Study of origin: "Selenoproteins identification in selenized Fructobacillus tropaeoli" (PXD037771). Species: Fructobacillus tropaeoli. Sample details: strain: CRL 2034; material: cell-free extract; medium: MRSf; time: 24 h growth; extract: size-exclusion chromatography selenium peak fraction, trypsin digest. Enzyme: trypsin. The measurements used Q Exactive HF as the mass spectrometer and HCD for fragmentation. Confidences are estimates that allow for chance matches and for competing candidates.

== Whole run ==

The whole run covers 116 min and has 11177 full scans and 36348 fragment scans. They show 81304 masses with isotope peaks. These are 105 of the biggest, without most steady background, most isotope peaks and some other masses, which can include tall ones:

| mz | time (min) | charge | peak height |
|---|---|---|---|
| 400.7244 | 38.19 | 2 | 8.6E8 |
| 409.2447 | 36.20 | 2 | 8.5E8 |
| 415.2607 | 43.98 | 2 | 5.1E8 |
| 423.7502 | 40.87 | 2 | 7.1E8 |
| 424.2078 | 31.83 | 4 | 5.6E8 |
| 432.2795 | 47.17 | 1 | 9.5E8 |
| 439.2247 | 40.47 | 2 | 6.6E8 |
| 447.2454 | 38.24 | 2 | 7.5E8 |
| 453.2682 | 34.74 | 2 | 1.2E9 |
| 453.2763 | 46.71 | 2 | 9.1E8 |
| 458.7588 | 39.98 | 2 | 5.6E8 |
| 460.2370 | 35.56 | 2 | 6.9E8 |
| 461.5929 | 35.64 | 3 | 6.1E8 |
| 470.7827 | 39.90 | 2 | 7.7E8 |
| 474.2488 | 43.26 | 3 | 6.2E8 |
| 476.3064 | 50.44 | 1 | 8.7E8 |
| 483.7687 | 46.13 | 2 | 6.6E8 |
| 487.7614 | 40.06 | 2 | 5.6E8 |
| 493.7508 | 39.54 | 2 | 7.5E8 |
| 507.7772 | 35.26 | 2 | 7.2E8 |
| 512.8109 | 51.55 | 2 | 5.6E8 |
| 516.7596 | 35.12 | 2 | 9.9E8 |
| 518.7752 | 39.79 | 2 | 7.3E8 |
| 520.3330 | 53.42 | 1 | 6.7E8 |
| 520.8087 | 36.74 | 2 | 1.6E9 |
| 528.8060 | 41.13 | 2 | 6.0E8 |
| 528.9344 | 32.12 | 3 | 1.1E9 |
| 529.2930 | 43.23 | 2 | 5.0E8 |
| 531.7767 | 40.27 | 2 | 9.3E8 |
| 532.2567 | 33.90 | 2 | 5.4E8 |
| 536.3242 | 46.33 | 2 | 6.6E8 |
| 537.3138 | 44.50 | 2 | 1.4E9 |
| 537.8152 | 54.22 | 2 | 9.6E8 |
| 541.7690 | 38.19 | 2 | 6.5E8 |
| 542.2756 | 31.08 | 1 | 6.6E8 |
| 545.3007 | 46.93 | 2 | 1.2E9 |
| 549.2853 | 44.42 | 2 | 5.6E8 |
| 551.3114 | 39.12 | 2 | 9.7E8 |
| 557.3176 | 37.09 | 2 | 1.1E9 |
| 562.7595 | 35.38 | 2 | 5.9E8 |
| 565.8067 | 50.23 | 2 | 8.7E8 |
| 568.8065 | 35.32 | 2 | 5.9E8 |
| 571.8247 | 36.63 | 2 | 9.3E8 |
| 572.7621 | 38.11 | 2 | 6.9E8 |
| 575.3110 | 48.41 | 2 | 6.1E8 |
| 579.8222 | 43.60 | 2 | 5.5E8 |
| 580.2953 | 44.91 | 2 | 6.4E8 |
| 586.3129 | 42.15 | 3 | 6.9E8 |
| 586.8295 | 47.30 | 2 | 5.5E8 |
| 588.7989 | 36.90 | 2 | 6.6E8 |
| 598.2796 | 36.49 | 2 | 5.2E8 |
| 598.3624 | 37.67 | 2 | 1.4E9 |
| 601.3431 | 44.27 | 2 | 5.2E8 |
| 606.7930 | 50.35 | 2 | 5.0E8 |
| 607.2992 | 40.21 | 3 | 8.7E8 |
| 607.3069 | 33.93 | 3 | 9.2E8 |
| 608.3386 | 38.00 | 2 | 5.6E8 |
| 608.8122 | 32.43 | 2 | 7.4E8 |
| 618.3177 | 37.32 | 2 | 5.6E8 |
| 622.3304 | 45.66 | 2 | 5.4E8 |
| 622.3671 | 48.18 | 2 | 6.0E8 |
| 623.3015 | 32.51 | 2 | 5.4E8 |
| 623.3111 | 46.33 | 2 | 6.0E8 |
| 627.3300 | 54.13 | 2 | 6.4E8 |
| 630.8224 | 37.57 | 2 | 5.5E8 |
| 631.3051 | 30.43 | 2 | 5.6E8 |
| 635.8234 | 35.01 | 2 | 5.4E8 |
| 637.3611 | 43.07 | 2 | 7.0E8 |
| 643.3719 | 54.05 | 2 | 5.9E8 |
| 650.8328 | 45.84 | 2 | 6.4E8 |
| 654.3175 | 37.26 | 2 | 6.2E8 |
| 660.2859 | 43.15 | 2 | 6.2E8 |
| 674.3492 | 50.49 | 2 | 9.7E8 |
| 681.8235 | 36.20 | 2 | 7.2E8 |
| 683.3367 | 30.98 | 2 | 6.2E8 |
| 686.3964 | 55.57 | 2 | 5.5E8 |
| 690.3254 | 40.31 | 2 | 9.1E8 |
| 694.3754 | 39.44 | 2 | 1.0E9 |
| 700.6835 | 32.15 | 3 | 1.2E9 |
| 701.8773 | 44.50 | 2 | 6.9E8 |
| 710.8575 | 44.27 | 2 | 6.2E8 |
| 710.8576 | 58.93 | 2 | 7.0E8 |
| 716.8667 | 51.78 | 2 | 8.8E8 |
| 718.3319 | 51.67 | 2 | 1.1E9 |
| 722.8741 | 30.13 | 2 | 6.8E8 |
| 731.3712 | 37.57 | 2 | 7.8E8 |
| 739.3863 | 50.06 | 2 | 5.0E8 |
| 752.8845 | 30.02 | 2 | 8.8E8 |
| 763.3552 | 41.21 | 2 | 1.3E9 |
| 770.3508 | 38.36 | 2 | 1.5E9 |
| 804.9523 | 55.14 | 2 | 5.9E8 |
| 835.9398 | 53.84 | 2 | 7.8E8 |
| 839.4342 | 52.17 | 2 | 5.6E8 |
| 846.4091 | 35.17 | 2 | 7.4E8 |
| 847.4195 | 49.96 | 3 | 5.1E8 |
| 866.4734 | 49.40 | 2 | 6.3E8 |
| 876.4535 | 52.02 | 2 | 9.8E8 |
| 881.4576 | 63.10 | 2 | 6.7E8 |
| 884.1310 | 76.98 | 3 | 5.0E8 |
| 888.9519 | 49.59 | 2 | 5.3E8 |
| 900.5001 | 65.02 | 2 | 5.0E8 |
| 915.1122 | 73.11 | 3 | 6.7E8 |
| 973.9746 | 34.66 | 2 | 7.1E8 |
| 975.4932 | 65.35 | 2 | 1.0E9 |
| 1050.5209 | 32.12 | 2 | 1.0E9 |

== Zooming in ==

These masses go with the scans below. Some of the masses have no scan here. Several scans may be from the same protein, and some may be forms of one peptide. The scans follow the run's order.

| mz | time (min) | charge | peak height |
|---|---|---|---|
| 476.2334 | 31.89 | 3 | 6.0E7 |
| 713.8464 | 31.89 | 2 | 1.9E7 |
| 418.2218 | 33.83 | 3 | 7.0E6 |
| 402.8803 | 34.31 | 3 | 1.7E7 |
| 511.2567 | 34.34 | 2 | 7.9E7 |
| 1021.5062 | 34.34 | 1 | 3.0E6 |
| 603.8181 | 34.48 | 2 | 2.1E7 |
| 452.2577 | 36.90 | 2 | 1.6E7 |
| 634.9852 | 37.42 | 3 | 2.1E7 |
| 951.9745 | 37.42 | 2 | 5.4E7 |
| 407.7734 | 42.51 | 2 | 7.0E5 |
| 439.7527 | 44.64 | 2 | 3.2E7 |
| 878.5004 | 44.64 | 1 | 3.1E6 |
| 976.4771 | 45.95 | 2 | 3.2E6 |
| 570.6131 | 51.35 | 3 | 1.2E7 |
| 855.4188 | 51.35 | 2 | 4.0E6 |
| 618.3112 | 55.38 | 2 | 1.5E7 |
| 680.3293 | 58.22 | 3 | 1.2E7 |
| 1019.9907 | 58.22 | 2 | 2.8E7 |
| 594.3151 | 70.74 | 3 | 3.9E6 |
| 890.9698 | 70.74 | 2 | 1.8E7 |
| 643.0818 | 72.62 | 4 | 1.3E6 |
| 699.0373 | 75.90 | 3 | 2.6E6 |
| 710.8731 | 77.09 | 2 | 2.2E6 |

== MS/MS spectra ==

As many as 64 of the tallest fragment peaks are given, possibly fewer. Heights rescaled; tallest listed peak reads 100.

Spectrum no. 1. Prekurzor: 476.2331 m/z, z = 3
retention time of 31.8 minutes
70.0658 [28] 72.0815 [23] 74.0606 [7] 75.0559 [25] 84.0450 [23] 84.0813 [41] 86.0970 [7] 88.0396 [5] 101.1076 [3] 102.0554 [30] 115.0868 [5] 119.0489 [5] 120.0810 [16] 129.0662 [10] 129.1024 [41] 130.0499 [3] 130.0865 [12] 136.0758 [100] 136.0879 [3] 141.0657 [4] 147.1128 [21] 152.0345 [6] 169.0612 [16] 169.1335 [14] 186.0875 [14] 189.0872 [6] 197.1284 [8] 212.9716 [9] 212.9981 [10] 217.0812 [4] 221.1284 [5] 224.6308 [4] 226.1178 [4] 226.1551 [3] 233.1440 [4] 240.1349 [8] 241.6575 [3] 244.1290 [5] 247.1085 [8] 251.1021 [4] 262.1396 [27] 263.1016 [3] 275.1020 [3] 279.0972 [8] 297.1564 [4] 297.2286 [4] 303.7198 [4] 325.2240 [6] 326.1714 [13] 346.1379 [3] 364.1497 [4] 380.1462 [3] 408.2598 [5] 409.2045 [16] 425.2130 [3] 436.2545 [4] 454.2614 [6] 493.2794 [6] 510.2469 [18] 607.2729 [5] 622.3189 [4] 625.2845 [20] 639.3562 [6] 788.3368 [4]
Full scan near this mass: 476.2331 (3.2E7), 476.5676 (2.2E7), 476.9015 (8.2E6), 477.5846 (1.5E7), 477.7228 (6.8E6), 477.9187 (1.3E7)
Assignment: GQKPVEYDTFDK (very strong)
Peak annotations: 136.0758 = imm. Y | 129.1024 = y1-18 | 84.0813 = imm. K-17 | 102.0554 = imm. E | 70.0658 = imm. P | 262.1396 = y2 | 84.0450 = imm. E-18 | 72.0815 = imm. V | 147.1128 = y1 | 625.2845 = y5 | 510.2469 = y4 | 169.0612 = b2-17 | 120.0810 = imm. F | 409.2045 = y3 | 186.0875 = b2 | 169.1335 = internal-PV-28 | 326.1714 = internal-PVE | 130.0865 = y1-17 | 279.0972 = internal-YD | 197.1284 = internal-PV | 74.0606 = y1(2+) | 189.0872 = internal-DT-28 | 325.2240 = internal-KPV | 639.3562 = b6 | 493.2794 = b5-17 | 244.1290 = y2-18 | 88.0396 = imm. D | 607.2729 = y5-18 | 217.0812 = internal-DT | 788.3368 = y6 | 622.3189 = b6-17 | 364.1497 = internal-DTF | 297.1564 = b3-17 | 251.1021 = internal-YD-28 | 380.1462 = internal-YDT | 226.1551 = internal-KP | 346.1379 = internal-DTF-18 | 263.1016 = internal-FD | 101.1076 = imm. K

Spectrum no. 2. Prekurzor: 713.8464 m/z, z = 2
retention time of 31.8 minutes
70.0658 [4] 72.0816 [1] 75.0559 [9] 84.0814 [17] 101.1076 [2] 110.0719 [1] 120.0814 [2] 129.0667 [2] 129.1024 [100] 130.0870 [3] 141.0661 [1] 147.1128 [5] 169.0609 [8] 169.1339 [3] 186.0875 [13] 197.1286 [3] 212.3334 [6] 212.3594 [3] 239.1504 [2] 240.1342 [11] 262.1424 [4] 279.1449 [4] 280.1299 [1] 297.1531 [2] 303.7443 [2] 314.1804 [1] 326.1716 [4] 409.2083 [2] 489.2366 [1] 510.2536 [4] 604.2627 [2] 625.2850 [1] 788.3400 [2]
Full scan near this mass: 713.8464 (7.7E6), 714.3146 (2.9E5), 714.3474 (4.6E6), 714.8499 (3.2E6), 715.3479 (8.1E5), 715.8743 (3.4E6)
The same neutral mass as scan 1, in a different charge state and at about the same time. The peaks in common include that scan's b2, y1, y2, y3, y4, y5 and y6.
Assignment: GQKPVEYDTFDK (very strong)
Peak annotations: 129.1024 = y1-18 | 84.0814 = imm. K-17 | 186.0875 = b2 | 169.0609 = b2-17 | 147.1128 = y1 | 262.1424 = y2 | 510.2536 = y4 | 70.0658 = imm. P | 326.1716 = internal-PVE | 130.0870 = y1-17 | 297.1531 = b3-17 | 120.0814 = imm. F | 604.2627 = internal-PVEYD | 409.2083 = y3 | 101.1076 = imm. K | 788.3400 = y6 | 72.0816 = imm. V | 489.2366 = internal-PVEY | 314.1804 = b3 | 625.2850 = y5

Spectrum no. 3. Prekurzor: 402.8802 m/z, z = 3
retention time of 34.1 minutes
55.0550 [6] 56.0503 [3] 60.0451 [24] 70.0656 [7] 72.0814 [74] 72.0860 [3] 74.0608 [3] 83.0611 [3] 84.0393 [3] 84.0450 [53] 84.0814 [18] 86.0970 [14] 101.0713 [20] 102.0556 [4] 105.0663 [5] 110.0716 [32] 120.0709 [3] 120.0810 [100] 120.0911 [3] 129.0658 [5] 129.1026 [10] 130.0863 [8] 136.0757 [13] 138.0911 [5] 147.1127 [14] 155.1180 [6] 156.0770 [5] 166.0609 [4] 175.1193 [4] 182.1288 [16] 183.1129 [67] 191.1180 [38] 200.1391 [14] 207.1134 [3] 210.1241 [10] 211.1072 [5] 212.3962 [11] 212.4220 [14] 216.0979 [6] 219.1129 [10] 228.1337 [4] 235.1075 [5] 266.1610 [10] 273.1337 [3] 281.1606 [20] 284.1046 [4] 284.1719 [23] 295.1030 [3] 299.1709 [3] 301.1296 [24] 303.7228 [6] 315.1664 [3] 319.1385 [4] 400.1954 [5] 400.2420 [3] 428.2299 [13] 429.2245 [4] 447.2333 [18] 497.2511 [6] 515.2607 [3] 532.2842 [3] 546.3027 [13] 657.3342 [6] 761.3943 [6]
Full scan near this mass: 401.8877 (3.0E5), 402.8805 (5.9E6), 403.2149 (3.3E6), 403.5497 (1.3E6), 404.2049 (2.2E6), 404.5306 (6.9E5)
Assignment: QVAFSQVYHK (very strong)
Peak annotations: 120.0810 = imm. F | 72.0814 = imm. V | 84.0450 = imm. Q-17 | 191.1180 = internal-AF-28 | 110.0716 = imm. H | 301.1296 = internal-YH | 60.0451 = imm. S | 284.1719 = y2 | 281.1606 = b3-18 | 101.0713 = a1 | 447.2333 = y3 | 84.0814 = imm. K-17 | 200.1391 = a2 | 147.1127 = y1 | 136.0757 = imm. Y | 428.2299 = b4-18 | 546.3027 = y4 | 210.1241 = b2-18 | 266.1610 = y2-18 | 219.1129 = internal-AF | 129.1026 = y1-18 | 130.0863 = y1-17 | 216.0979 = internal-SQ | 657.3342 = y5-17 | 761.3943 = y6 | 400.1954 = internal-VYH | 211.1072 = b2-17 | 235.1075 = internal-FS | 429.2245 = y3-18 | 228.1337 = b2 | 273.1337 = internal-YH-28 | 207.1134 = internal-FS-28 | 515.2607 = b5-18 | 315.1664 = internal-SQV | 299.1709 = b3 | 74.0608 = y1(2+)

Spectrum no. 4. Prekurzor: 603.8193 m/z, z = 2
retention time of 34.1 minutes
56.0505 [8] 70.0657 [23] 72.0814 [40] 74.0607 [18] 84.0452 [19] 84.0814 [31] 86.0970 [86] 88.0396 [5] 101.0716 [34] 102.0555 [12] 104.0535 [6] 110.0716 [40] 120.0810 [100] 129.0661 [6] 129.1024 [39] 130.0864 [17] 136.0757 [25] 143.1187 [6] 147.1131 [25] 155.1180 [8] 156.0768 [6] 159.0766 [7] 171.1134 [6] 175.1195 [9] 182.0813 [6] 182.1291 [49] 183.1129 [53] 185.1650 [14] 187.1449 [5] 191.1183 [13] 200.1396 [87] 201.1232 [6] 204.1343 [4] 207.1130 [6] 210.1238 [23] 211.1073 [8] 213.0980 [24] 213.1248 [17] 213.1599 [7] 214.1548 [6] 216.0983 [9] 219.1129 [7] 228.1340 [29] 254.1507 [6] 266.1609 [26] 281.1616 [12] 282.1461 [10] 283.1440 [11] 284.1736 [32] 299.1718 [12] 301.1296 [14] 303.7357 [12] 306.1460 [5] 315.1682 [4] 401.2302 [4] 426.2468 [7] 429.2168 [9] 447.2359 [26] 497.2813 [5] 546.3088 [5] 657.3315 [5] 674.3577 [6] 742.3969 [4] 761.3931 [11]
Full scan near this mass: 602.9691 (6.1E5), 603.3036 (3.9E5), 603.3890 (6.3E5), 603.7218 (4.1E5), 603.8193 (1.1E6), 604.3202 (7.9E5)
The same neutral mass as scan 3, at another charge and at about the same time. Shared peaks include that scan's b2, b3, y1, y2, y3, y4 and y6.
Assignment: QVAFSQVYHK (very strong)
Peak annotations: 120.0810 = imm. F | 200.1396 = a2 | 72.0814 = imm. V | 110.0716 = imm. H | 129.1024 = y1-18 | 101.0716 = a1 | 284.1736 = y2 | 84.0814 = imm. K-17 | 228.1340 = b2 | 447.2359 = y3 | 266.1609 = y2-18 | 147.1131 = y1 | 136.0757 = imm. Y | 210.1238 = b2-18 | 84.0452 = imm. Q-17 | 130.0864 = y1-17 | 301.1296 = internal-YH | 191.1183 = internal-AF-28 | 299.1718 = b3 | 281.1616 = b3-18 | 761.3931 = y6 | 282.1461 = b3-17 | 429.2168 = b4-17 | 216.0983 = internal-SQ | 211.1073 = b2-17 | 219.1129 = internal-AF | 674.3577 = y5 | 143.1187 = internal-VA-28 | 171.1134 = internal-VA | 657.3315 = y5-17 | 546.3088 = y4 | 306.1460 = internal-AFS | 315.1682 = internal-SQV | 742.3969 = b7-18

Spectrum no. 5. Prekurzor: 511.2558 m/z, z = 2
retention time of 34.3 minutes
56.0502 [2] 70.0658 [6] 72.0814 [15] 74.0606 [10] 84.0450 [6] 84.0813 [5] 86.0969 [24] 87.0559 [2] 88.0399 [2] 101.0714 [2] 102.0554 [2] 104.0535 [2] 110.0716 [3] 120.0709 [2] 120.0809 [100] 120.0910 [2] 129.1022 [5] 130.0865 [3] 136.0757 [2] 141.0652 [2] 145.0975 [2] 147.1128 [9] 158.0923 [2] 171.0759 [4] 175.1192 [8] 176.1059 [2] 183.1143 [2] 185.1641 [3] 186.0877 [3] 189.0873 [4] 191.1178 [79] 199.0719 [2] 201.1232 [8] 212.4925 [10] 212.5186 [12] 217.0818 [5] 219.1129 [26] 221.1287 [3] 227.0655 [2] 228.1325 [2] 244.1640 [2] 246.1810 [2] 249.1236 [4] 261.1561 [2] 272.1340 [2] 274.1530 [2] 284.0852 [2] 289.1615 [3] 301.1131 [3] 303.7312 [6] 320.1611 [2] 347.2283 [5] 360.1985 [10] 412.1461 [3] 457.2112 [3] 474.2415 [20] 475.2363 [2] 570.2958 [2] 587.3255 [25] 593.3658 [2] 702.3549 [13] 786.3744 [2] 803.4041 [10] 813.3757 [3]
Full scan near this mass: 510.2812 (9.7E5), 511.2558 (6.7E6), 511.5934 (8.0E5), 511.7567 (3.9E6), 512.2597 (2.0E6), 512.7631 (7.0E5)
Assignment: AFTDLNANR (very strong)
Peak annotations: 120.0809 = imm. F | 191.1178 = a2 | 219.1129 = b2 | 587.3255 = y5 | 86.0969 = imm. L/I | 474.2415 = y4 | 702.3549 = y6 | 803.4041 = y7 | 360.1985 = y3 | 74.0606 = imm. T | 175.1192 = y1 | 217.0818 = internal-TD | 249.1236 = internal-FT | 189.0873 = internal-TD-28 | 289.1615 = y2 | 457.2112 = y4-17 | 221.1287 = internal-FT-28 | 186.0877 = internal-NA | 320.1611 = b3 | 199.0719 = internal-TD-18 | 272.1340 = y2-17 | 88.0399 = imm. D | 570.2958 = y5-17 | 158.0923 = y1-17 | 87.0559 = imm. N | 786.3744 = y7-17 | 228.1325 = internal-LN

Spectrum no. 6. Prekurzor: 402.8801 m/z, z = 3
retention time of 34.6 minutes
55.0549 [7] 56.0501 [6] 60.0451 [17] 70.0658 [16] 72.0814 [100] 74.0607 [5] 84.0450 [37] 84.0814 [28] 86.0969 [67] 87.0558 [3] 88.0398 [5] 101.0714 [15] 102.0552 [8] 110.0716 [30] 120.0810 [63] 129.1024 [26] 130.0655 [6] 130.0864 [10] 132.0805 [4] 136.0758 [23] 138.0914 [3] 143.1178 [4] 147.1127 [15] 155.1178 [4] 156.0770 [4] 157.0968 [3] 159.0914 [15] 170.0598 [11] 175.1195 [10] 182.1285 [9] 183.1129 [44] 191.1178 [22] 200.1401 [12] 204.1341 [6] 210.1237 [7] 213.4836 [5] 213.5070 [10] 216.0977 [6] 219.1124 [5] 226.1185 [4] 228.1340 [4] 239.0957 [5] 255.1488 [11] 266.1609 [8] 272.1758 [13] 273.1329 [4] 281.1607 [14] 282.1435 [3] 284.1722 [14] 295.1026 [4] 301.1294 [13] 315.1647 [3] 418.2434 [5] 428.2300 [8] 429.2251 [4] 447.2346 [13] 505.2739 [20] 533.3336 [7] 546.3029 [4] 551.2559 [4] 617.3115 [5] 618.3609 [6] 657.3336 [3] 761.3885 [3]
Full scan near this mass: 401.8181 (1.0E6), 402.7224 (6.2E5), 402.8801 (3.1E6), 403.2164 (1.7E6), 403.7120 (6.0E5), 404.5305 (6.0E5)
The same precursor as scan 3. Shared peaks include that scan's b2, y1, y1(2+), y2, y3, y4 and y6.
Assignment: QVAFSQVYHK (very strong)
Peak annotations: 72.0814 = imm. V | 120.0810 = imm. F | 84.0450 = imm. Q-17 | 110.0716 = imm. H | 84.0814 = imm. K-17 | 129.1024 = y1-18 | 136.0758 = imm. Y | 191.1178 = internal-AF-28 | 60.0451 = imm. S | 101.0714 = a1 | 147.1127 = y1 | 281.1607 = b3-18 | 284.1722 = y2 | 447.2346 = y3 | 301.1294 = internal-YH | 200.1401 = a2 | 130.0864 = y1-17 | 266.1609 = y2-18 | 428.2300 = b4-18 | 210.1237 = b2-18 | 216.0977 = internal-SQ | 74.0607 = y1(2+) | 219.1124 = internal-AF | 546.3029 = y4 | 228.1340 = b2 | 429.2251 = y3-18 | 273.1329 = internal-YH-28 | 315.1647 = internal-SQV | 282.1435 = b3-17 | 657.3336 = y5-17 | 761.3885 = y6

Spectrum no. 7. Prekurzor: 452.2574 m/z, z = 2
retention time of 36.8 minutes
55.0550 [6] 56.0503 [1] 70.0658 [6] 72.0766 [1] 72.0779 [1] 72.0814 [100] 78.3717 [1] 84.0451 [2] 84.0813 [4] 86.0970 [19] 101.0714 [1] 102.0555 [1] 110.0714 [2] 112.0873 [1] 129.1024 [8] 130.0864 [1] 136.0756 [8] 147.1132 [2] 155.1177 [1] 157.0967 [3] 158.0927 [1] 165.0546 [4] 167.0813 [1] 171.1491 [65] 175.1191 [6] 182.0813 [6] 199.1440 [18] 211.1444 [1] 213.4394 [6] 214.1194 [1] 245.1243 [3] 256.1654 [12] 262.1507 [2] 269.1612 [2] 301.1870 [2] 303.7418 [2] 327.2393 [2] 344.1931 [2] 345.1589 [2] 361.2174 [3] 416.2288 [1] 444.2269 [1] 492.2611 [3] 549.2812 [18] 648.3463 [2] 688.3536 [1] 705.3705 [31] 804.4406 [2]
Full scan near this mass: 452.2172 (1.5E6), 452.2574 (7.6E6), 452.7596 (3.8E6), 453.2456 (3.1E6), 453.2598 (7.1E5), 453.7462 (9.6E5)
Assignment: VVGVGMVSR (very strong)
Peak annotations: 72.0814 = imm. V | 171.1491 = a2 | 705.3705 = y7 | 199.1440 = b2 | 549.2812 = y5 | 256.1654 = b3 | 129.1024 = internal-VG-28 | 175.1191 = y1 | 245.1243 = y2-17 | 361.2174 = y3 | 157.0967 = internal-VG | 492.2611 = y4 | 345.1589 = internal-GVGM | 648.3463 = y6 | 344.1931 = y3-17 | 804.4406 = y8 | 262.1507 = y2 | 214.1194 = internal-GVG | 112.0873 = imm. R-17 | 158.0927 = y1-17

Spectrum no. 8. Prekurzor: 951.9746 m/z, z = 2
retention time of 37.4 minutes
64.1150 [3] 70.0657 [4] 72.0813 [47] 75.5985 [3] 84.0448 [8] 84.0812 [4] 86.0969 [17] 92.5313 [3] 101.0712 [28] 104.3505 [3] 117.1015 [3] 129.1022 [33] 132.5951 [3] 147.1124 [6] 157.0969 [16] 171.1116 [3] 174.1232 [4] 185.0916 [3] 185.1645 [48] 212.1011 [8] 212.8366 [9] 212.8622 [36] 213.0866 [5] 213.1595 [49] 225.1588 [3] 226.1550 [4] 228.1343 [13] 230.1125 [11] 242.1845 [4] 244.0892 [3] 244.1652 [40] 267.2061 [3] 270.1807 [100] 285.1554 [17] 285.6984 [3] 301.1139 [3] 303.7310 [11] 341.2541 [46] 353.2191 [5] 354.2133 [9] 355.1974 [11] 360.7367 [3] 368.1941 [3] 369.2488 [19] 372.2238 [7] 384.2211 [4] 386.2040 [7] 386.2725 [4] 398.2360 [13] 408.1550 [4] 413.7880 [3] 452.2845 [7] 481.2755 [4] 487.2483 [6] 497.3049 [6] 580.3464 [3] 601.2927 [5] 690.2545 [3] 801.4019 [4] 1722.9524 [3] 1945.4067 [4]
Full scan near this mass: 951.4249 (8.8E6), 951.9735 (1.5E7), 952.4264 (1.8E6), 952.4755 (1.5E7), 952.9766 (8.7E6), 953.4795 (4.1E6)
Assignment: VLGVQTGSSGESSLNDQPK (very strong)
Peak annotations: 270.1807 = b3 | 213.1595 = b2 | 185.1645 = a2 | 72.0813 = imm. V | 341.2541 = a4 | 244.1652 = y2 | 129.1022 = y1-18 | 101.0712 = imm. Q | 369.2488 = b4 | 285.1554 = internal-GVQ | 86.0969 = imm. L/I | 157.0969 = internal-GV | 228.1343 = internal-VQ | 398.2360 = internal-LGVQ | 230.1125 = internal-QT | 355.1974 = y3-17 | 354.2133 = y3-18 | 212.1011 = internal-QT-18 | 84.0448 = imm. E-18 | 372.2238 = y3 | 386.2040 = internal-GVQT | 497.3049 = b5 | 147.1124 = y1 | 487.2483 = y4 | 601.2927 = y5 | 70.0657 = imm. P | 84.0812 = imm. K-17 | 242.1845 = a3 | 801.4019 = y7 | 226.1550 = y2-18 | 580.3464 = b6-18 | 171.1116 = internal-LG

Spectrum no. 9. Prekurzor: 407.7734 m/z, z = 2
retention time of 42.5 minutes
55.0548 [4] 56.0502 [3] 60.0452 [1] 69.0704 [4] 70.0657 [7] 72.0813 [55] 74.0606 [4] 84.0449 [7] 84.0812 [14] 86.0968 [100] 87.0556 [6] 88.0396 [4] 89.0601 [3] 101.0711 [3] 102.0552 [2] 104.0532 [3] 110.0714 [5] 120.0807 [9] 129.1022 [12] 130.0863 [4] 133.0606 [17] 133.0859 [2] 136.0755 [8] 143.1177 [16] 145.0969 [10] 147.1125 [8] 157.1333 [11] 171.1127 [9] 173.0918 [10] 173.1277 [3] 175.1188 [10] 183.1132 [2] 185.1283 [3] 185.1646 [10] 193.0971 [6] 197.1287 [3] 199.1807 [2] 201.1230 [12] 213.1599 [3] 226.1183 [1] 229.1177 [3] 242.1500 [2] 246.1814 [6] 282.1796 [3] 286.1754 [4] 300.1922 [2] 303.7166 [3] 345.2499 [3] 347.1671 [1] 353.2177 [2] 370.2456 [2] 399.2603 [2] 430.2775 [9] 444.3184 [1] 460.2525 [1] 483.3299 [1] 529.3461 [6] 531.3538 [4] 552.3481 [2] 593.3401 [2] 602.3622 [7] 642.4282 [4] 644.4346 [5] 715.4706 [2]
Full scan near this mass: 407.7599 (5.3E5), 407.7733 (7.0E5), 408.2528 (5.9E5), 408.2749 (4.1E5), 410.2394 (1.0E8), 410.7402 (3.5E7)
Assignment: VALSVVVK (very strong)
Peak annotations: 86.0968 = imm. L/I | 72.0813 = imm. V | 143.1177 = a2 | 84.0812 = imm. K-17 | 201.1230 = internal-LS | 129.1022 = y1-18 | 157.1333 = internal-AL-28 | 171.1127 = b2 | 147.1125 = y1 | 246.1814 = y2 | 644.4346 = y6 | 531.3538 = y5 | 130.0863 = y1-17 | 185.1283 = internal-AL | 282.1796 = internal-LSV-18 | 345.2499 = y3 | 173.1277 = internal-LS-28 | 353.2177 = b4-18 | 300.1922 = internal-LSV | 399.2603 = p-17(2+) | 715.4706 = y7 | 183.1132 = internal-LS-18 | 444.3184 = y4 | 60.0452 = imm. S
Probable co-eluting peptide: TALVAALR/2 at m/z 407.76, with 173.0918 = b2 | 175.1188 = y1 | 286.1754 = b3 | 430.2775 = y4 | 529.3461 = y5 | 642.4282 = y6

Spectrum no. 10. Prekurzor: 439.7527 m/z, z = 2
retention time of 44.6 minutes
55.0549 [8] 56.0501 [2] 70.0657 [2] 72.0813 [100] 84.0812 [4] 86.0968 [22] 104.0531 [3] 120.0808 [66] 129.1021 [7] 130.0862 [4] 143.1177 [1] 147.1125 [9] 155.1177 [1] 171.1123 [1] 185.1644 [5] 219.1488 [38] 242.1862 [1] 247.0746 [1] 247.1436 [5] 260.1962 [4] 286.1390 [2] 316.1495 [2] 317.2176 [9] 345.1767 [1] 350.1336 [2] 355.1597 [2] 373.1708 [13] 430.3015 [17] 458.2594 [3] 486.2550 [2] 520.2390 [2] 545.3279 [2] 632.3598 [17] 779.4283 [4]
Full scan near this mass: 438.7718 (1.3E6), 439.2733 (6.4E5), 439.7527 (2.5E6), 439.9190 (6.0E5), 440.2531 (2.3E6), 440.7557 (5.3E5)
Assignment: VFSDLGIK (very strong)
Peak annotations: 72.0813 = imm. V | 120.0808 = imm. F | 219.1488 = a2 | 86.0968 = imm. L/I | 632.3598 = y6 | 430.3015 = y4 | 373.1708 = internal-SDLG | 317.2176 = y3 | 147.1125 = y1 | 129.1021 = y1-18 | 247.1436 = b2 | 779.4283 = y7 | 84.0812 = imm. K-17 | 260.1962 = y2 | 130.0862 = y1-17 | 350.1336 = internal-FSD | 545.3279 = y5 | 316.1495 = internal-SDL | 286.1390 = internal-DLG | 171.1123 = internal-LG | 143.1177 = internal-LG-28 | 242.1862 = y2-18

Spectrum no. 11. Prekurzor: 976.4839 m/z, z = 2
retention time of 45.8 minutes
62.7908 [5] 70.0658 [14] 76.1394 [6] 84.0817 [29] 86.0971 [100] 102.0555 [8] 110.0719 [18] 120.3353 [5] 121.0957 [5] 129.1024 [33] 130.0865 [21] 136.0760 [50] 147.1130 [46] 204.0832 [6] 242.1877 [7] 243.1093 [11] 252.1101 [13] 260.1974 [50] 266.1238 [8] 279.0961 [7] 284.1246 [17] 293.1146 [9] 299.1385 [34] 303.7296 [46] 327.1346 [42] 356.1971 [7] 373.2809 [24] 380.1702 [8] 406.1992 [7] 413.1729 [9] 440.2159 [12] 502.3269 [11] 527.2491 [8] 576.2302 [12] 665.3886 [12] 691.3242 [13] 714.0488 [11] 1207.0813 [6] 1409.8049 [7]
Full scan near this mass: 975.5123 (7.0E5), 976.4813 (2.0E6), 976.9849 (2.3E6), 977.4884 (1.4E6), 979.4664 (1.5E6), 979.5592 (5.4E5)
Assignment: YYINHQANPADYEILK (very strong)
Peak annotations: 86.0971 = imm. L/I | 260.1974 = y2 | 136.0760 = imm. Y | 147.1130 = y1 | 327.1346 = b2 | 299.1385 = a2 | 129.1024 = y1-18 | 84.0817 = imm. K-17 | 373.2809 = y3 | 130.0865 = y1-17 | 110.0719 = imm. H | 284.1246 = internal-PAD | 70.0658 = imm. P | 252.1101 = internal-NH | 691.3242 = b5 | 576.2302 = internal-PADYE | 440.2159 = b3 | 665.3886 = y5 | 502.3269 = y4 | 293.1146 = internal-YE | 266.1238 = internal-HQ | 102.0555 = imm. E | 380.1702 = internal-NHQ | 242.1877 = y2-18 | 406.1992 = internal-YEI | 279.0961 = internal-DY

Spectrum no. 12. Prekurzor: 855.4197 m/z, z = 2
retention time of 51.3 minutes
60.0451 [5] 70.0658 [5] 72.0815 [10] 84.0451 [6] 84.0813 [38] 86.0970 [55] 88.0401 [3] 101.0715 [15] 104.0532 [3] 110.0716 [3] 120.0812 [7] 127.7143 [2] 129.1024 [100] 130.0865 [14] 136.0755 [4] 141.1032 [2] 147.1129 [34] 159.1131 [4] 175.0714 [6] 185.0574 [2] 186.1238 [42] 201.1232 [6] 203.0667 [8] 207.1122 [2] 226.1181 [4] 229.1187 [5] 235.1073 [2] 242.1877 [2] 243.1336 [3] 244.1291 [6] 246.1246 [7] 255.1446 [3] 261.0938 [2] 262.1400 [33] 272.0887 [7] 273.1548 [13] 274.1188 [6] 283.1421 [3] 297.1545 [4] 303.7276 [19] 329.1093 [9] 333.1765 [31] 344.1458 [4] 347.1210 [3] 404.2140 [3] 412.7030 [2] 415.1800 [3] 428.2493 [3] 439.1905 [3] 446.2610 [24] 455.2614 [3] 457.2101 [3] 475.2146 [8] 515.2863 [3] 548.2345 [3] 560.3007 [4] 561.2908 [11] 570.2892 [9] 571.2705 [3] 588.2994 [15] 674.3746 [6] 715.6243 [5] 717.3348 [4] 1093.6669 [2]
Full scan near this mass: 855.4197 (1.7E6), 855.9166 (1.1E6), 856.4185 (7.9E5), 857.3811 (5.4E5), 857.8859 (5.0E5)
Assignment: DSSGKLEGFDIDLADK (very strong)
Peak annotations: 129.1024 = y1-18 | 86.0970 = imm. L/I | 186.1238 = internal-GK | 84.0813 = imm. K-17 | 147.1129 = y1 | 262.1400 = y2 | 333.1765 = y3 | 446.2610 = y4 | 588.2994 = b6 | 130.0865 = y1-17 | 273.1548 = internal-SGK | 561.2908 = y5 | 570.2892 = b6-18 | 329.1093 = b4-18 | 475.2146 = b5 | 203.0667 = b2 | 120.0812 = imm. F | 272.0887 = b3-18 | 84.0451 = imm. E-18 | 674.3746 = y6 | 201.1232 = internal-DI-28 | 175.0714 = a2 | 244.1291 = y2-18 | 229.1187 = internal-DI | 60.0451 = imm. S | 560.3007 = a6 | 344.1458 = internal-DID | 255.1446 = internal-SGK-18 | 415.1800 = internal-DLAD | 428.2493 = y4-18 | 88.0401 = a1 | 571.2705 = b6-17 | 243.1336 = internal-LE | 347.1210 = b4 | 242.1877 = internal-KL | 185.0574 = b2-18

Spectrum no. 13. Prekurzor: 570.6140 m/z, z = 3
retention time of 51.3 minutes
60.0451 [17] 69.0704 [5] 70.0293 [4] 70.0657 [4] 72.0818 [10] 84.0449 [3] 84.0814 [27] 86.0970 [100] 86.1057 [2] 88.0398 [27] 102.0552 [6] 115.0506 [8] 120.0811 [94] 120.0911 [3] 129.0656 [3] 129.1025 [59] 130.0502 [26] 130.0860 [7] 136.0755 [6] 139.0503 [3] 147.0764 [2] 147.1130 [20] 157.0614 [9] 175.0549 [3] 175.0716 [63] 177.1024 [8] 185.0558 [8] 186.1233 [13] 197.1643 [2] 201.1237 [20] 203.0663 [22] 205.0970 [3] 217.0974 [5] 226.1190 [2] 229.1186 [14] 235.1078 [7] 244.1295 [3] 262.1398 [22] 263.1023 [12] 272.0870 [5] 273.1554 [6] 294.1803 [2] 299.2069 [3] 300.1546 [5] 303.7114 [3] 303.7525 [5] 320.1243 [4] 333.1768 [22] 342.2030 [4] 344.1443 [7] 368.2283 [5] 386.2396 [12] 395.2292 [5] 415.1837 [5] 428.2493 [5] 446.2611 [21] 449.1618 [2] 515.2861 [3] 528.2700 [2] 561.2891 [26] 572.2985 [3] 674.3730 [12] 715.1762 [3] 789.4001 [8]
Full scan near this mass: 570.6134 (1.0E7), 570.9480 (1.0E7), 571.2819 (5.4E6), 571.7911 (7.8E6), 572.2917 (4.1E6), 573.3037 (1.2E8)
The same neutral mass as scan 12, in a different charge state and at about the same time. Recurring here: scan 12's b2, y1, y2, y3, y4, y5 and y6.
Assignment: DSSGKLEGFDIDLADK (very strong)
Peak annotations: 86.0970 = imm. L/I | 120.0811 = imm. F | 175.0716 = a2 | 129.1025 = y1-18 | 88.0398 = a1 | 84.0814 = imm. K-17 | 561.2891 = y5 | 203.0663 = b2 | 333.1768 = y3 | 262.1398 = y2 | 446.2611 = y4 | 147.1130 = y1 | 201.1237 = internal-DI-28 | 60.0451 = imm. S | 229.1186 = internal-DI | 186.1233 = internal-GK | 263.1023 = internal-FD | 674.3730 = y6 | 386.2396 = internal-SGKL | 185.0558 = b2-18 | 177.1024 = internal-GF-28 | 789.4001 = y7 | 235.1078 = internal-FD-28 | 130.0860 = y1-17 | 344.1443 = internal-DID | 102.0552 = imm. E | 273.1554 = internal-SGK | 272.0870 = b3-18 | 300.1546 = internal-LEG | 428.2493 = y4-18 | 415.1837 = internal-DLAD | 320.1243 = internal-GFD | 342.2030 = internal-IDL | 205.0970 = internal-GF | 244.1295 = y2-18 | 299.2069 = internal-GKL | 84.0449 = imm. E-18

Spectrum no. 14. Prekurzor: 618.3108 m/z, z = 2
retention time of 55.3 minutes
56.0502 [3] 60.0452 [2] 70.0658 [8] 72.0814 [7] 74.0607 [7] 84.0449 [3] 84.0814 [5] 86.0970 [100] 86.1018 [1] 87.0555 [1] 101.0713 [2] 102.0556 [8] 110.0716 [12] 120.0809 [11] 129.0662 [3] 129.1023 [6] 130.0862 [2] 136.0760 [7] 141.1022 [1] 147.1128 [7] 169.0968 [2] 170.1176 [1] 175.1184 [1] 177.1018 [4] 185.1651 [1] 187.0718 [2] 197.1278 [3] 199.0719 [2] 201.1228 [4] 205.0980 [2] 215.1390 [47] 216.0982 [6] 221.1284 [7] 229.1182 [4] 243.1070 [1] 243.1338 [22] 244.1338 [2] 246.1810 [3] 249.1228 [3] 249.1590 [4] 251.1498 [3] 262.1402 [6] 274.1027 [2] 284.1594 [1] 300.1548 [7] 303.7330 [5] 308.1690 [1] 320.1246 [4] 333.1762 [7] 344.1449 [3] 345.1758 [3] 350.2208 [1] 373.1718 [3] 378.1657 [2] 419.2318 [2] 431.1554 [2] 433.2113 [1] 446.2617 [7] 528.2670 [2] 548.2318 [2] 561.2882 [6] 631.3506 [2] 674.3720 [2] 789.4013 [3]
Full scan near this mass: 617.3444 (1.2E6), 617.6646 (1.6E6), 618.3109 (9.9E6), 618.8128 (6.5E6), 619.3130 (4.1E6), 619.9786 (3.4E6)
Compared with scan 13, this peptide measures about 474.21 Da lighter. The peaks in common include scan 13's y1, y2, y3, y4, y5, y6 and y7.
Assignment: LEGFDIDLADK (very strong)
Peak annotations: 86.0970 = imm. L/I | 215.1390 = a2 | 243.1338 = b2 | 120.0809 = imm. F | 102.0556 = imm. E | 446.2617 = y4 | 333.1762 = y3 | 300.1548 = b3 | 147.1128 = y1 | 262.1402 = y2 | 129.1023 = y1-18 | 561.2882 = y5 | 84.0814 = imm. K-17 | 320.1246 = internal-GFD | 229.1182 = internal-DI | 201.1228 = internal-DI-28 | 177.1018 = internal-GF-28 | 344.1449 = internal-DID | 84.0449 = imm. E-18 | 789.4013 = y7 | 674.3720 = y6 | 130.0862 = y1-17 | 205.0980 = internal-GF | 187.0718 = internal-EG | 433.2113 = internal-GFDI

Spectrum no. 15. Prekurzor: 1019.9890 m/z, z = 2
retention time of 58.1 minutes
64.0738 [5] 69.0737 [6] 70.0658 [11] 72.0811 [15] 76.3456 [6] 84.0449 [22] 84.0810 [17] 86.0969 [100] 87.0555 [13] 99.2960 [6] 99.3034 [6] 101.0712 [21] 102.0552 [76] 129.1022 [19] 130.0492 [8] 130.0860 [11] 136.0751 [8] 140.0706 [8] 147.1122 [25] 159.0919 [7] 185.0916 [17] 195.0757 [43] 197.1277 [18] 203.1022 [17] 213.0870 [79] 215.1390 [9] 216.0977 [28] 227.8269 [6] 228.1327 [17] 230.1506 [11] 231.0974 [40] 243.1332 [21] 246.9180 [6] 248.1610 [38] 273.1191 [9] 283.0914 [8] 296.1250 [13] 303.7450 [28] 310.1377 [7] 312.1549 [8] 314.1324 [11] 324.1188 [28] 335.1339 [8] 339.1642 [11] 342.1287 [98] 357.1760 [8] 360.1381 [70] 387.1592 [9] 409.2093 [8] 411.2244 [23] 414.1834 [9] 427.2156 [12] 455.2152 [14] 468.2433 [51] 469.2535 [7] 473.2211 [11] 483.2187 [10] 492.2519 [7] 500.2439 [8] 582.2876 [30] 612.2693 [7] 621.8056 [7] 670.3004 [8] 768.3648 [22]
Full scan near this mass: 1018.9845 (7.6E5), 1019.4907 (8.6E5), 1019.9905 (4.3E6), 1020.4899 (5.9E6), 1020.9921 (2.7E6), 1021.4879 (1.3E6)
Assignment: ETELNTGNIDAIWNGYTK (very strong)
Peak annotations: 86.0969 = imm. L/I | 342.1287 = b3-18 | 213.0870 = b2-18 | 102.0552 = a1 | 360.1381 = b3 | 468.2433 = y4 | 231.0974 = b2 | 248.1610 = y2 | 582.2876 = y5 | 216.0977 = internal-NT | 147.1122 = y1 | 411.2244 = y3 | 768.3648 = y6 | 84.0449 = imm. E-18 | 243.1332 = internal-EL | 129.1022 = y1-18 | 228.1327 = internal-LN | 84.0810 = imm. K-17 | 203.1022 = a2 | 455.2152 = b4-18 | 87.0555 = imm. N | 339.1642 = internal-ELN-18 | 230.1506 = y2-18 | 130.0860 = y1-17 | 473.2211 = b4 | 273.1191 = internal-NTG | 387.1592 = internal-NTGN | 215.1390 = internal-EL-28 | 357.1760 = internal-ELN | 335.1339 = internal-NGY | 670.3004 = b6-18 | 136.0751 = imm. Y | 159.0919 = imm. W

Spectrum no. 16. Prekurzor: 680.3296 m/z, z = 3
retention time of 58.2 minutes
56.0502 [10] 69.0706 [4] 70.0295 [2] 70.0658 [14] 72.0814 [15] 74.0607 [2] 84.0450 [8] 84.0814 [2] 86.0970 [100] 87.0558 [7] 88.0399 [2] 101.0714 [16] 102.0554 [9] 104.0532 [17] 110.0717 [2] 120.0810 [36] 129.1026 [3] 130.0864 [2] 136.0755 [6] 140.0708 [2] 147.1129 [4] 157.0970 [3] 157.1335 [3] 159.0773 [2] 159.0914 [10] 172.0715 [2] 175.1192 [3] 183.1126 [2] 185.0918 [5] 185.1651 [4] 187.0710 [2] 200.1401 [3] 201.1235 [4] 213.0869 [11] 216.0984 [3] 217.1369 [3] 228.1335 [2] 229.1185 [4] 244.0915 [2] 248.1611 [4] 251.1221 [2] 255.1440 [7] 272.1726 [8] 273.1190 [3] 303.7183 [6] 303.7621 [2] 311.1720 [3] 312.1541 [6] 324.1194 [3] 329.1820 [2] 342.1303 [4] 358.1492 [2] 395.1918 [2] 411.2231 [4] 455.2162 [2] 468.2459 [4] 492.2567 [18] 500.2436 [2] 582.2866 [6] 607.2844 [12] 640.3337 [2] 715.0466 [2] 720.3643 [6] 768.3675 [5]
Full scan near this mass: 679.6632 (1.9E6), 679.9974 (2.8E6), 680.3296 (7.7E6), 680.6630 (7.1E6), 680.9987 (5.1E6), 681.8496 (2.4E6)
Same neutral mass as scan 15, in a different charge state and at about the same time. Recurring here: scan 15's y1, y2, y3, y4, y5 and y6.
Assignment: ETELNTGNIDAIWNGYTK (strong)
Peak annotations: 86.0970 = imm. L/I | 213.0869 = b2-18 | 159.0914 = imm. W | 102.0554 = a1 | 84.0450 = imm. E-18 | 87.0558 = imm. N | 136.0755 = imm. Y | 582.2866 = y5 | 768.3675 = y6 | 468.2459 = y4 | 342.1303 = b3-18 | 248.1611 = y2 | 411.2231 = y3 | 147.1129 = y1 | 129.1026 = y1-18 | 311.1720 = internal-LNT-18 | 273.1190 = internal-NTG | 74.0607 = y1(2+) | 130.0864 = y1-17 | 455.2162 = b4-18 | 84.0814 = imm. K-17 | 88.0399 = imm. D | 358.1492 = internal-WNG | 329.1820 = internal-LNT

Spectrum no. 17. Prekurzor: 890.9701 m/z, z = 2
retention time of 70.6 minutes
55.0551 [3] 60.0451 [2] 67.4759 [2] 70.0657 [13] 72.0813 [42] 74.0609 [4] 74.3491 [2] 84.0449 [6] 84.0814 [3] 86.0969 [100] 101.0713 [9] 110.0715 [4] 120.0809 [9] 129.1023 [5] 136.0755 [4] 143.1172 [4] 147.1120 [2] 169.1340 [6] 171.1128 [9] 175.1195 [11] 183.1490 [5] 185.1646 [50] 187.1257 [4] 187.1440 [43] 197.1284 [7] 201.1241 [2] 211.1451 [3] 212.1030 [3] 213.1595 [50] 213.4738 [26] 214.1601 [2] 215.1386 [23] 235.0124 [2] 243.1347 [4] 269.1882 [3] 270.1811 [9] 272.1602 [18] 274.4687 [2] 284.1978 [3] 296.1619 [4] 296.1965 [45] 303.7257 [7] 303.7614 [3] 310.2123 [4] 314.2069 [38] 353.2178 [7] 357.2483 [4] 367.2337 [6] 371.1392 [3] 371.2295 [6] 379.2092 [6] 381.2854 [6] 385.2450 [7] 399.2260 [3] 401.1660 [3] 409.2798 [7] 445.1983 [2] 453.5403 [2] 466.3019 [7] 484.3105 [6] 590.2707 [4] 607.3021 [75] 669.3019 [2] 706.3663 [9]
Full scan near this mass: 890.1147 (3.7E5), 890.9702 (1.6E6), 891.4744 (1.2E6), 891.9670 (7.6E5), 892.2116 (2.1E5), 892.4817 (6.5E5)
Assignment: VITIGLDDTFVPMGFR (strong)
Peak annotations: 86.0969 = imm. L/I | 607.3021 = y5 | 213.1595 = b2 | 185.1646 = a2 | 296.1965 = b3-18 | 187.1440 = internal-IT-28 | 72.0813 = imm. V | 314.2069 = b3 | 215.1386 = internal-IT | 272.1602 = internal-TIG | 70.0657 = imm. P | 175.1195 = y1 | 120.0809 = imm. F | 171.1128 = internal-IG | 706.3663 = y6 | 466.3019 = b5-18 | 197.1284 = internal-VP | 409.2798 = b4-18 | 385.2450 = internal-ITIG | 484.3105 = b5 | 379.2092 = y3 | 169.1340 = internal-VP-28 | 74.0609 = imm. T | 590.2707 = y5-17 | 143.1172 = internal-IG-28 | 401.1660 = internal-GLDD | 399.2260 = internal-IGLD | 284.1978 = internal-IGL

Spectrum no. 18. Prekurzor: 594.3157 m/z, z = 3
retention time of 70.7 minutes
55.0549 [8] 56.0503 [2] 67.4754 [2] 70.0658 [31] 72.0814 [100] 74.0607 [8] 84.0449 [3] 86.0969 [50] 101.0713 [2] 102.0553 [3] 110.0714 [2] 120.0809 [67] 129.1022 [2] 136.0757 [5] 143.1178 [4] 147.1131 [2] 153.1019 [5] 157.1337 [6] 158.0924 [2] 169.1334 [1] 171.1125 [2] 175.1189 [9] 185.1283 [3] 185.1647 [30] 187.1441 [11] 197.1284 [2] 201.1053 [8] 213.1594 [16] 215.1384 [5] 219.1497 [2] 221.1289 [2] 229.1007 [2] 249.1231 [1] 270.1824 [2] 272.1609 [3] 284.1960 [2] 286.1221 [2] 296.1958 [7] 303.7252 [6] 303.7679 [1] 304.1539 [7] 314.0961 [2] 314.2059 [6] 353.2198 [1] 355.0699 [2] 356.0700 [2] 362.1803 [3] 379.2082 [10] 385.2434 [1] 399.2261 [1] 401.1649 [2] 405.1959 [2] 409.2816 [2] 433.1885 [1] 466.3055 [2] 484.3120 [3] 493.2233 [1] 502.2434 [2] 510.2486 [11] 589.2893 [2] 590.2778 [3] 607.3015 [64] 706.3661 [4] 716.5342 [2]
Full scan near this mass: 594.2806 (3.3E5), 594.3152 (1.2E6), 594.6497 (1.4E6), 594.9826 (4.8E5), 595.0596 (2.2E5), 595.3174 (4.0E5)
Same neutral mass as scan 17, in a different charge state and at about the same time. The peaks in common include that scan's b2, b3, b5, y1, y3, y5 and y6.
Assignment: VITIGLDDTFVPMGFR (very strong)
Peak annotations: 72.0814 = imm. V | 120.0809 = imm. F | 607.3015 = y5 | 86.0969 = imm. L/I | 70.0658 = imm. P | 185.1647 = a2 | 213.1594 = b2 | 510.2486 = y4 | 187.1441 = internal-IT-28 | 379.2082 = y3 | 175.1189 = y1 | 74.0607 = imm. T | 201.1053 = internal-PM-28 | 304.1539 = y5(2+) | 296.1958 = b3-18 | 314.2059 = b3 | 215.1384 = internal-IT | 706.3661 = y6 | 143.1178 = internal-IG-28 | 590.2778 = y5-17 | 272.1609 = internal-TIG | 362.1803 = y3-17 | 484.3120 = b5 | 409.2816 = b4-18 | 158.0924 = y1-17 | 229.1007 = internal-PM | 401.1649 = internal-GLDD | 286.1221 = internal-PMG | 171.1125 = internal-IG | 466.3055 = b5-18 | 197.1284 = internal-VP | 221.1289 = internal-TF-28 | 284.1960 = internal-IGL | 385.2434 = internal-ITIG | 249.1231 = internal-TF | 399.2261 = internal-IGLD | 493.2233 = y4-17 | 433.1885 = internal-PMGF | 169.1334 = internal-VP-28

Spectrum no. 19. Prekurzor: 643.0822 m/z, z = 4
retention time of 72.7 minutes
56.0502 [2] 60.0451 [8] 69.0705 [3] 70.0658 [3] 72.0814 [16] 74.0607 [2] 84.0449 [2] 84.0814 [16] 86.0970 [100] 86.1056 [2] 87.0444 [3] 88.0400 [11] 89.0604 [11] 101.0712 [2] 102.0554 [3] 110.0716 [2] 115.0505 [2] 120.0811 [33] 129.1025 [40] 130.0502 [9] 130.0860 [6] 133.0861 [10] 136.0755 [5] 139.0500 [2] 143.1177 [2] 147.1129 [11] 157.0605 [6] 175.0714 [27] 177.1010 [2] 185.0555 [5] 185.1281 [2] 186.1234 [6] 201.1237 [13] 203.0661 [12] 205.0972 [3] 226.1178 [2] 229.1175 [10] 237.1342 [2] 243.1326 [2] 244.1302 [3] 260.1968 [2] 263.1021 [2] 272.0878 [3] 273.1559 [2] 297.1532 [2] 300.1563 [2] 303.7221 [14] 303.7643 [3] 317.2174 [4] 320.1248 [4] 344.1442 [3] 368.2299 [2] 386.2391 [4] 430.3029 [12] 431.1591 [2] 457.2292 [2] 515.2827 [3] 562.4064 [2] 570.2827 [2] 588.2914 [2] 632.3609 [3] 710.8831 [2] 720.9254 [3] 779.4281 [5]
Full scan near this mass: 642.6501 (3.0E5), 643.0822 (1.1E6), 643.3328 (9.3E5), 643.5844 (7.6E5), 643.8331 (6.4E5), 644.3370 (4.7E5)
Compared with scan 12, the neutral mass is about 859.47 Da heavier. Recurring here: scan 12's b2, b6 and y1.
Assignment: DSSGKLEGFDIDLADKVFSDLGIK (strong)
Peak annotations: 86.0970 = imm. L/I | 129.1025 = y1-18 | 120.0811 = imm. F | 175.0714 = a2 | 84.0814 = imm. K-17 | 72.0814 = imm. V | 201.1237 = internal-DI-28 | 203.0661 = b2 | 430.3029 = y4 | 147.1129 = y1 | 88.0400 = a1 | 229.1175 = internal-DI | 60.0451 = imm. S | 130.0860 = y1-17 | 186.1234 = internal-GK | 185.0555 = b2-18 | 779.4281 = y7 | 386.2391 = internal-SGKL | 317.2174 = y3 | 320.1248 = internal-GFD | 632.3609 = y6 | 102.0554 = imm. E | 272.0878 = b3-18 | 244.1302 = internal-DK | 205.0972 = internal-GF | 344.1442 = internal-DID | 260.1968 = y2 | 74.0607 = y1(2+) | 84.0449 = imm. E-18 | 273.1559 = internal-SGK | 177.1010 = internal-GF-28 | 263.1021 = internal-FD | 243.1326 = internal-LE | 570.2827 = b6-18 | 588.2914 = b6 | 300.1563 = internal-LEG | 710.8831 = y13(2+) | 185.1281 = internal-LA | 457.2292 = internal-DIDL

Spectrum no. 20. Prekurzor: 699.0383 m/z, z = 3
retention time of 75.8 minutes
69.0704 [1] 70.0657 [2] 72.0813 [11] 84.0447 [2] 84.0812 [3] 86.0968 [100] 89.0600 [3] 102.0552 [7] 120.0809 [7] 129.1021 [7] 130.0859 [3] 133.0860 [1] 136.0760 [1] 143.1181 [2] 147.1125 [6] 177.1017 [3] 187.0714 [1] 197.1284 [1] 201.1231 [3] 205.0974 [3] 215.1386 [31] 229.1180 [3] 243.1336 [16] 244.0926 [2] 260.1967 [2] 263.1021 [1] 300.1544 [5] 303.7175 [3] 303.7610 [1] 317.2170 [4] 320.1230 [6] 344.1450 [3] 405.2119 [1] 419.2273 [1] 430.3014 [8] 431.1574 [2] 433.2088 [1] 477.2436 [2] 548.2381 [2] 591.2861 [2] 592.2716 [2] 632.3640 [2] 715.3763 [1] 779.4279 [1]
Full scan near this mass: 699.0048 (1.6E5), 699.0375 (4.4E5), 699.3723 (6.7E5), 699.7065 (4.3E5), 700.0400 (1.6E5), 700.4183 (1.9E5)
Against scan 19, this peptide measures about 474.21 Da lighter. Recurring here: scan 19's y1, y2, y3, y4, y6 and y7.
Assignment: LEGFDIDLADKVFSDLGIK (strong)
Peak annotations: 86.0968 = imm. L/I | 215.1386 = a2 | 243.1336 = b2 | 72.0813 = imm. V | 430.3014 = y4 | 120.0809 = imm. F | 129.1021 = y1-18 | 102.0552 = imm. E | 320.1230 = internal-GFD | 147.1125 = y1 | 300.1544 = b3 | 317.2170 = y3 | 201.1231 = internal-DI-28 | 177.1017 = internal-GF-28 | 84.0812 = imm. K-17 | 344.1450 = internal-DID | 130.0859 = y1-17 | 229.1180 = internal-DI | 205.0974 = internal-GF | 84.0447 = imm. E-18 | 260.1967 = y2 | 632.3640 = y6 | 187.0714 = internal-EG | 779.4279 = y7 | 263.1021 = internal-FD | 433.2088 = internal-GFDI

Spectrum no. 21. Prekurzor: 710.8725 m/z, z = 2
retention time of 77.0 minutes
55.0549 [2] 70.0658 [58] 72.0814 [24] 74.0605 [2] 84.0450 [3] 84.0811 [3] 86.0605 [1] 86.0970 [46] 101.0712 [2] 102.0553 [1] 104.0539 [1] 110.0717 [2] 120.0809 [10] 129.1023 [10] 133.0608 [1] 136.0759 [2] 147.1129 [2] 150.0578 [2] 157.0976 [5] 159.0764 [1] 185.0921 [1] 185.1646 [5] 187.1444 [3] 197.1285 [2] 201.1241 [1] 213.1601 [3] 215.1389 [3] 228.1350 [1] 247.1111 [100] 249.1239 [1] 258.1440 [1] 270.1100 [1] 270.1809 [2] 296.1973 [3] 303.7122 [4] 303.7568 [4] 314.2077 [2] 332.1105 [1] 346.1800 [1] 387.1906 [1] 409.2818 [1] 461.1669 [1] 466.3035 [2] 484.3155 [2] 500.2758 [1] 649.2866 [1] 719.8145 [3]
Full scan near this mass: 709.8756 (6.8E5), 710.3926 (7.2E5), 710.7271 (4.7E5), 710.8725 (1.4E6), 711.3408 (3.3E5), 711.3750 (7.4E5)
Against scan 18, this peptide measures about 360.19 Da lighter. The peaks in common include scan 18's b2, b3 and b5. Shifted by that mass: scan 18's y4 to 150.0578 (y1 here), y5 to 247.1111 (y2 here), y6 to 346.1800 (y3 here).
Assignment: VITIGLDDTFVPM (very strong)
Peak annotations: 247.1111 = y2 | 70.0658 = imm. P | 86.0970 = imm. L/I | 72.0814 = imm. V | 120.0809 = imm. F | 185.1646 = a2 | 187.1444 = internal-IT-28 | 296.1973 = b3-18 | 213.1601 = b2 | 215.1389 = internal-IT | 314.2077 = b3 | 197.1285 = internal-VP | 484.3155 = b5 | 74.0605 = imm. T | 150.0578 = y1 | 466.3035 = b5-18 | 346.1800 = y3 | 409.2818 = b4-18 | 104.0539 = imm. M | 332.1105 = internal-DDT | 249.1239 = internal-TF

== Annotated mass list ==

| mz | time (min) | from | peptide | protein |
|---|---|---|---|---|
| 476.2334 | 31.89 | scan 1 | GQKPVEYDTFDK | Periplasmic component/domain (HisJ) (A0ABN9YQX9) |
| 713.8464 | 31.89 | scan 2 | GQKPVEYDTFDK | Periplasmic component/domain (HisJ) (A0ABN9YQX9) |
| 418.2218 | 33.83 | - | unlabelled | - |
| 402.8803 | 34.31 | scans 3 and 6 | QVAFSQVYHK | Periplasmic component/domain (HisJ) (A0ABN9YQX9) |
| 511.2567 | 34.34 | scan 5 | AFTDLNANR | Periplasmic component/domain (HisJ) (A0ABN9YQX9) |
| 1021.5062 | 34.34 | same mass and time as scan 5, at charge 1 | AFTDLNANR | Periplasmic component/domain (HisJ) (A0ABN9YQX9) |
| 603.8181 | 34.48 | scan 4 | QVAFSQVYHK | Periplasmic component/domain (HisJ) (A0ABN9YQX9) |
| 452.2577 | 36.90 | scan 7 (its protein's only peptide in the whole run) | VVGVGMVSR | Membrane component KefB (KefB) (A0ABN9YPC4) (rests on one peptide) |
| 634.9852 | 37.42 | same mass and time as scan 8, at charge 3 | VLGVQTGSSGESSLNDQPK | Periplasmic component/domain (HisJ) (A0ABN9YQX9) |
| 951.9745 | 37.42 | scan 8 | VLGVQTGSSGESSLNDQPK | Periplasmic component/domain (HisJ) (A0ABN9YQX9) |
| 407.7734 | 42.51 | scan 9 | VALSVVVK | Periplasmic component/domain (HisJ) (A0ABN9YQX9) |
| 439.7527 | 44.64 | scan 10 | VFSDLGIK | Periplasmic component/domain (HisJ) (A0ABN9YQX9) |
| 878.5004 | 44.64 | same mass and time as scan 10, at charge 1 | VFSDLGIK | Periplasmic component/domain (HisJ) (A0ABN9YQX9) |
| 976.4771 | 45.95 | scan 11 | YYINHQANPADYEILK | Periplasmic component/domain (HisJ) (A0ABN9YQX9) |
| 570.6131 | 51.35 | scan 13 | DSSGKLEGFDIDLADK | Periplasmic component/domain (HisJ) (A0ABN9YQX9) |
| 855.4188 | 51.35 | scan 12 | DSSGKLEGFDIDLADK | Periplasmic component/domain (HisJ) (A0ABN9YQX9) |
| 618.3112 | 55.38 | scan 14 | LEGFDIDLADK | Periplasmic component/domain (HisJ) (A0ABN9YQX9) |
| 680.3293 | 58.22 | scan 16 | ETELNTGNIDAIWNGYTK | Periplasmic component/domain (HisJ) (A0ABN9YQX9) |
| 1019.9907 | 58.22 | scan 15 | ETELNTGNIDAIWNGYTK | Periplasmic component/domain (HisJ) (A0ABN9YQX9) |
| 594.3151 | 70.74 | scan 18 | VITIGLDDTFVPMGFR | Periplasmic component/domain (HisJ) (A0ABN9YQX9) |
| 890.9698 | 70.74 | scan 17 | VITIGLDDTFVPMGFR | Periplasmic component/domain (HisJ) (A0ABN9YQX9) |
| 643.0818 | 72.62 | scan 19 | DSSGKLEGFDIDLADKVFSDLGIK | Periplasmic component/domain (HisJ) (A0ABN9YQX9) |
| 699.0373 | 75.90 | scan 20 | LEGFDIDLADKVFSDLGIK | Periplasmic component/domain (HisJ) (A0ABN9YQX9) |
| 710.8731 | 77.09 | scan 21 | VITIGLDDTFVPM | Periplasmic component/domain (HisJ) (A0ABN9YQX9) |

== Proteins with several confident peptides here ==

- Scans 1, 2, 3, 4, 5, 6, 8, 9, 10, 11, 12, 13, 14, 15, 16, 17, 18, 19, 20 and 21: 14 peptides of Periplasmic component/domain (HisJ) (R53137_KAKDMLNK_00412, A0ABN9YQX9). These scans cover residues 52-91, 103-120, 127-144, 159-177, 185-205 and 218-233 of its 280 residues.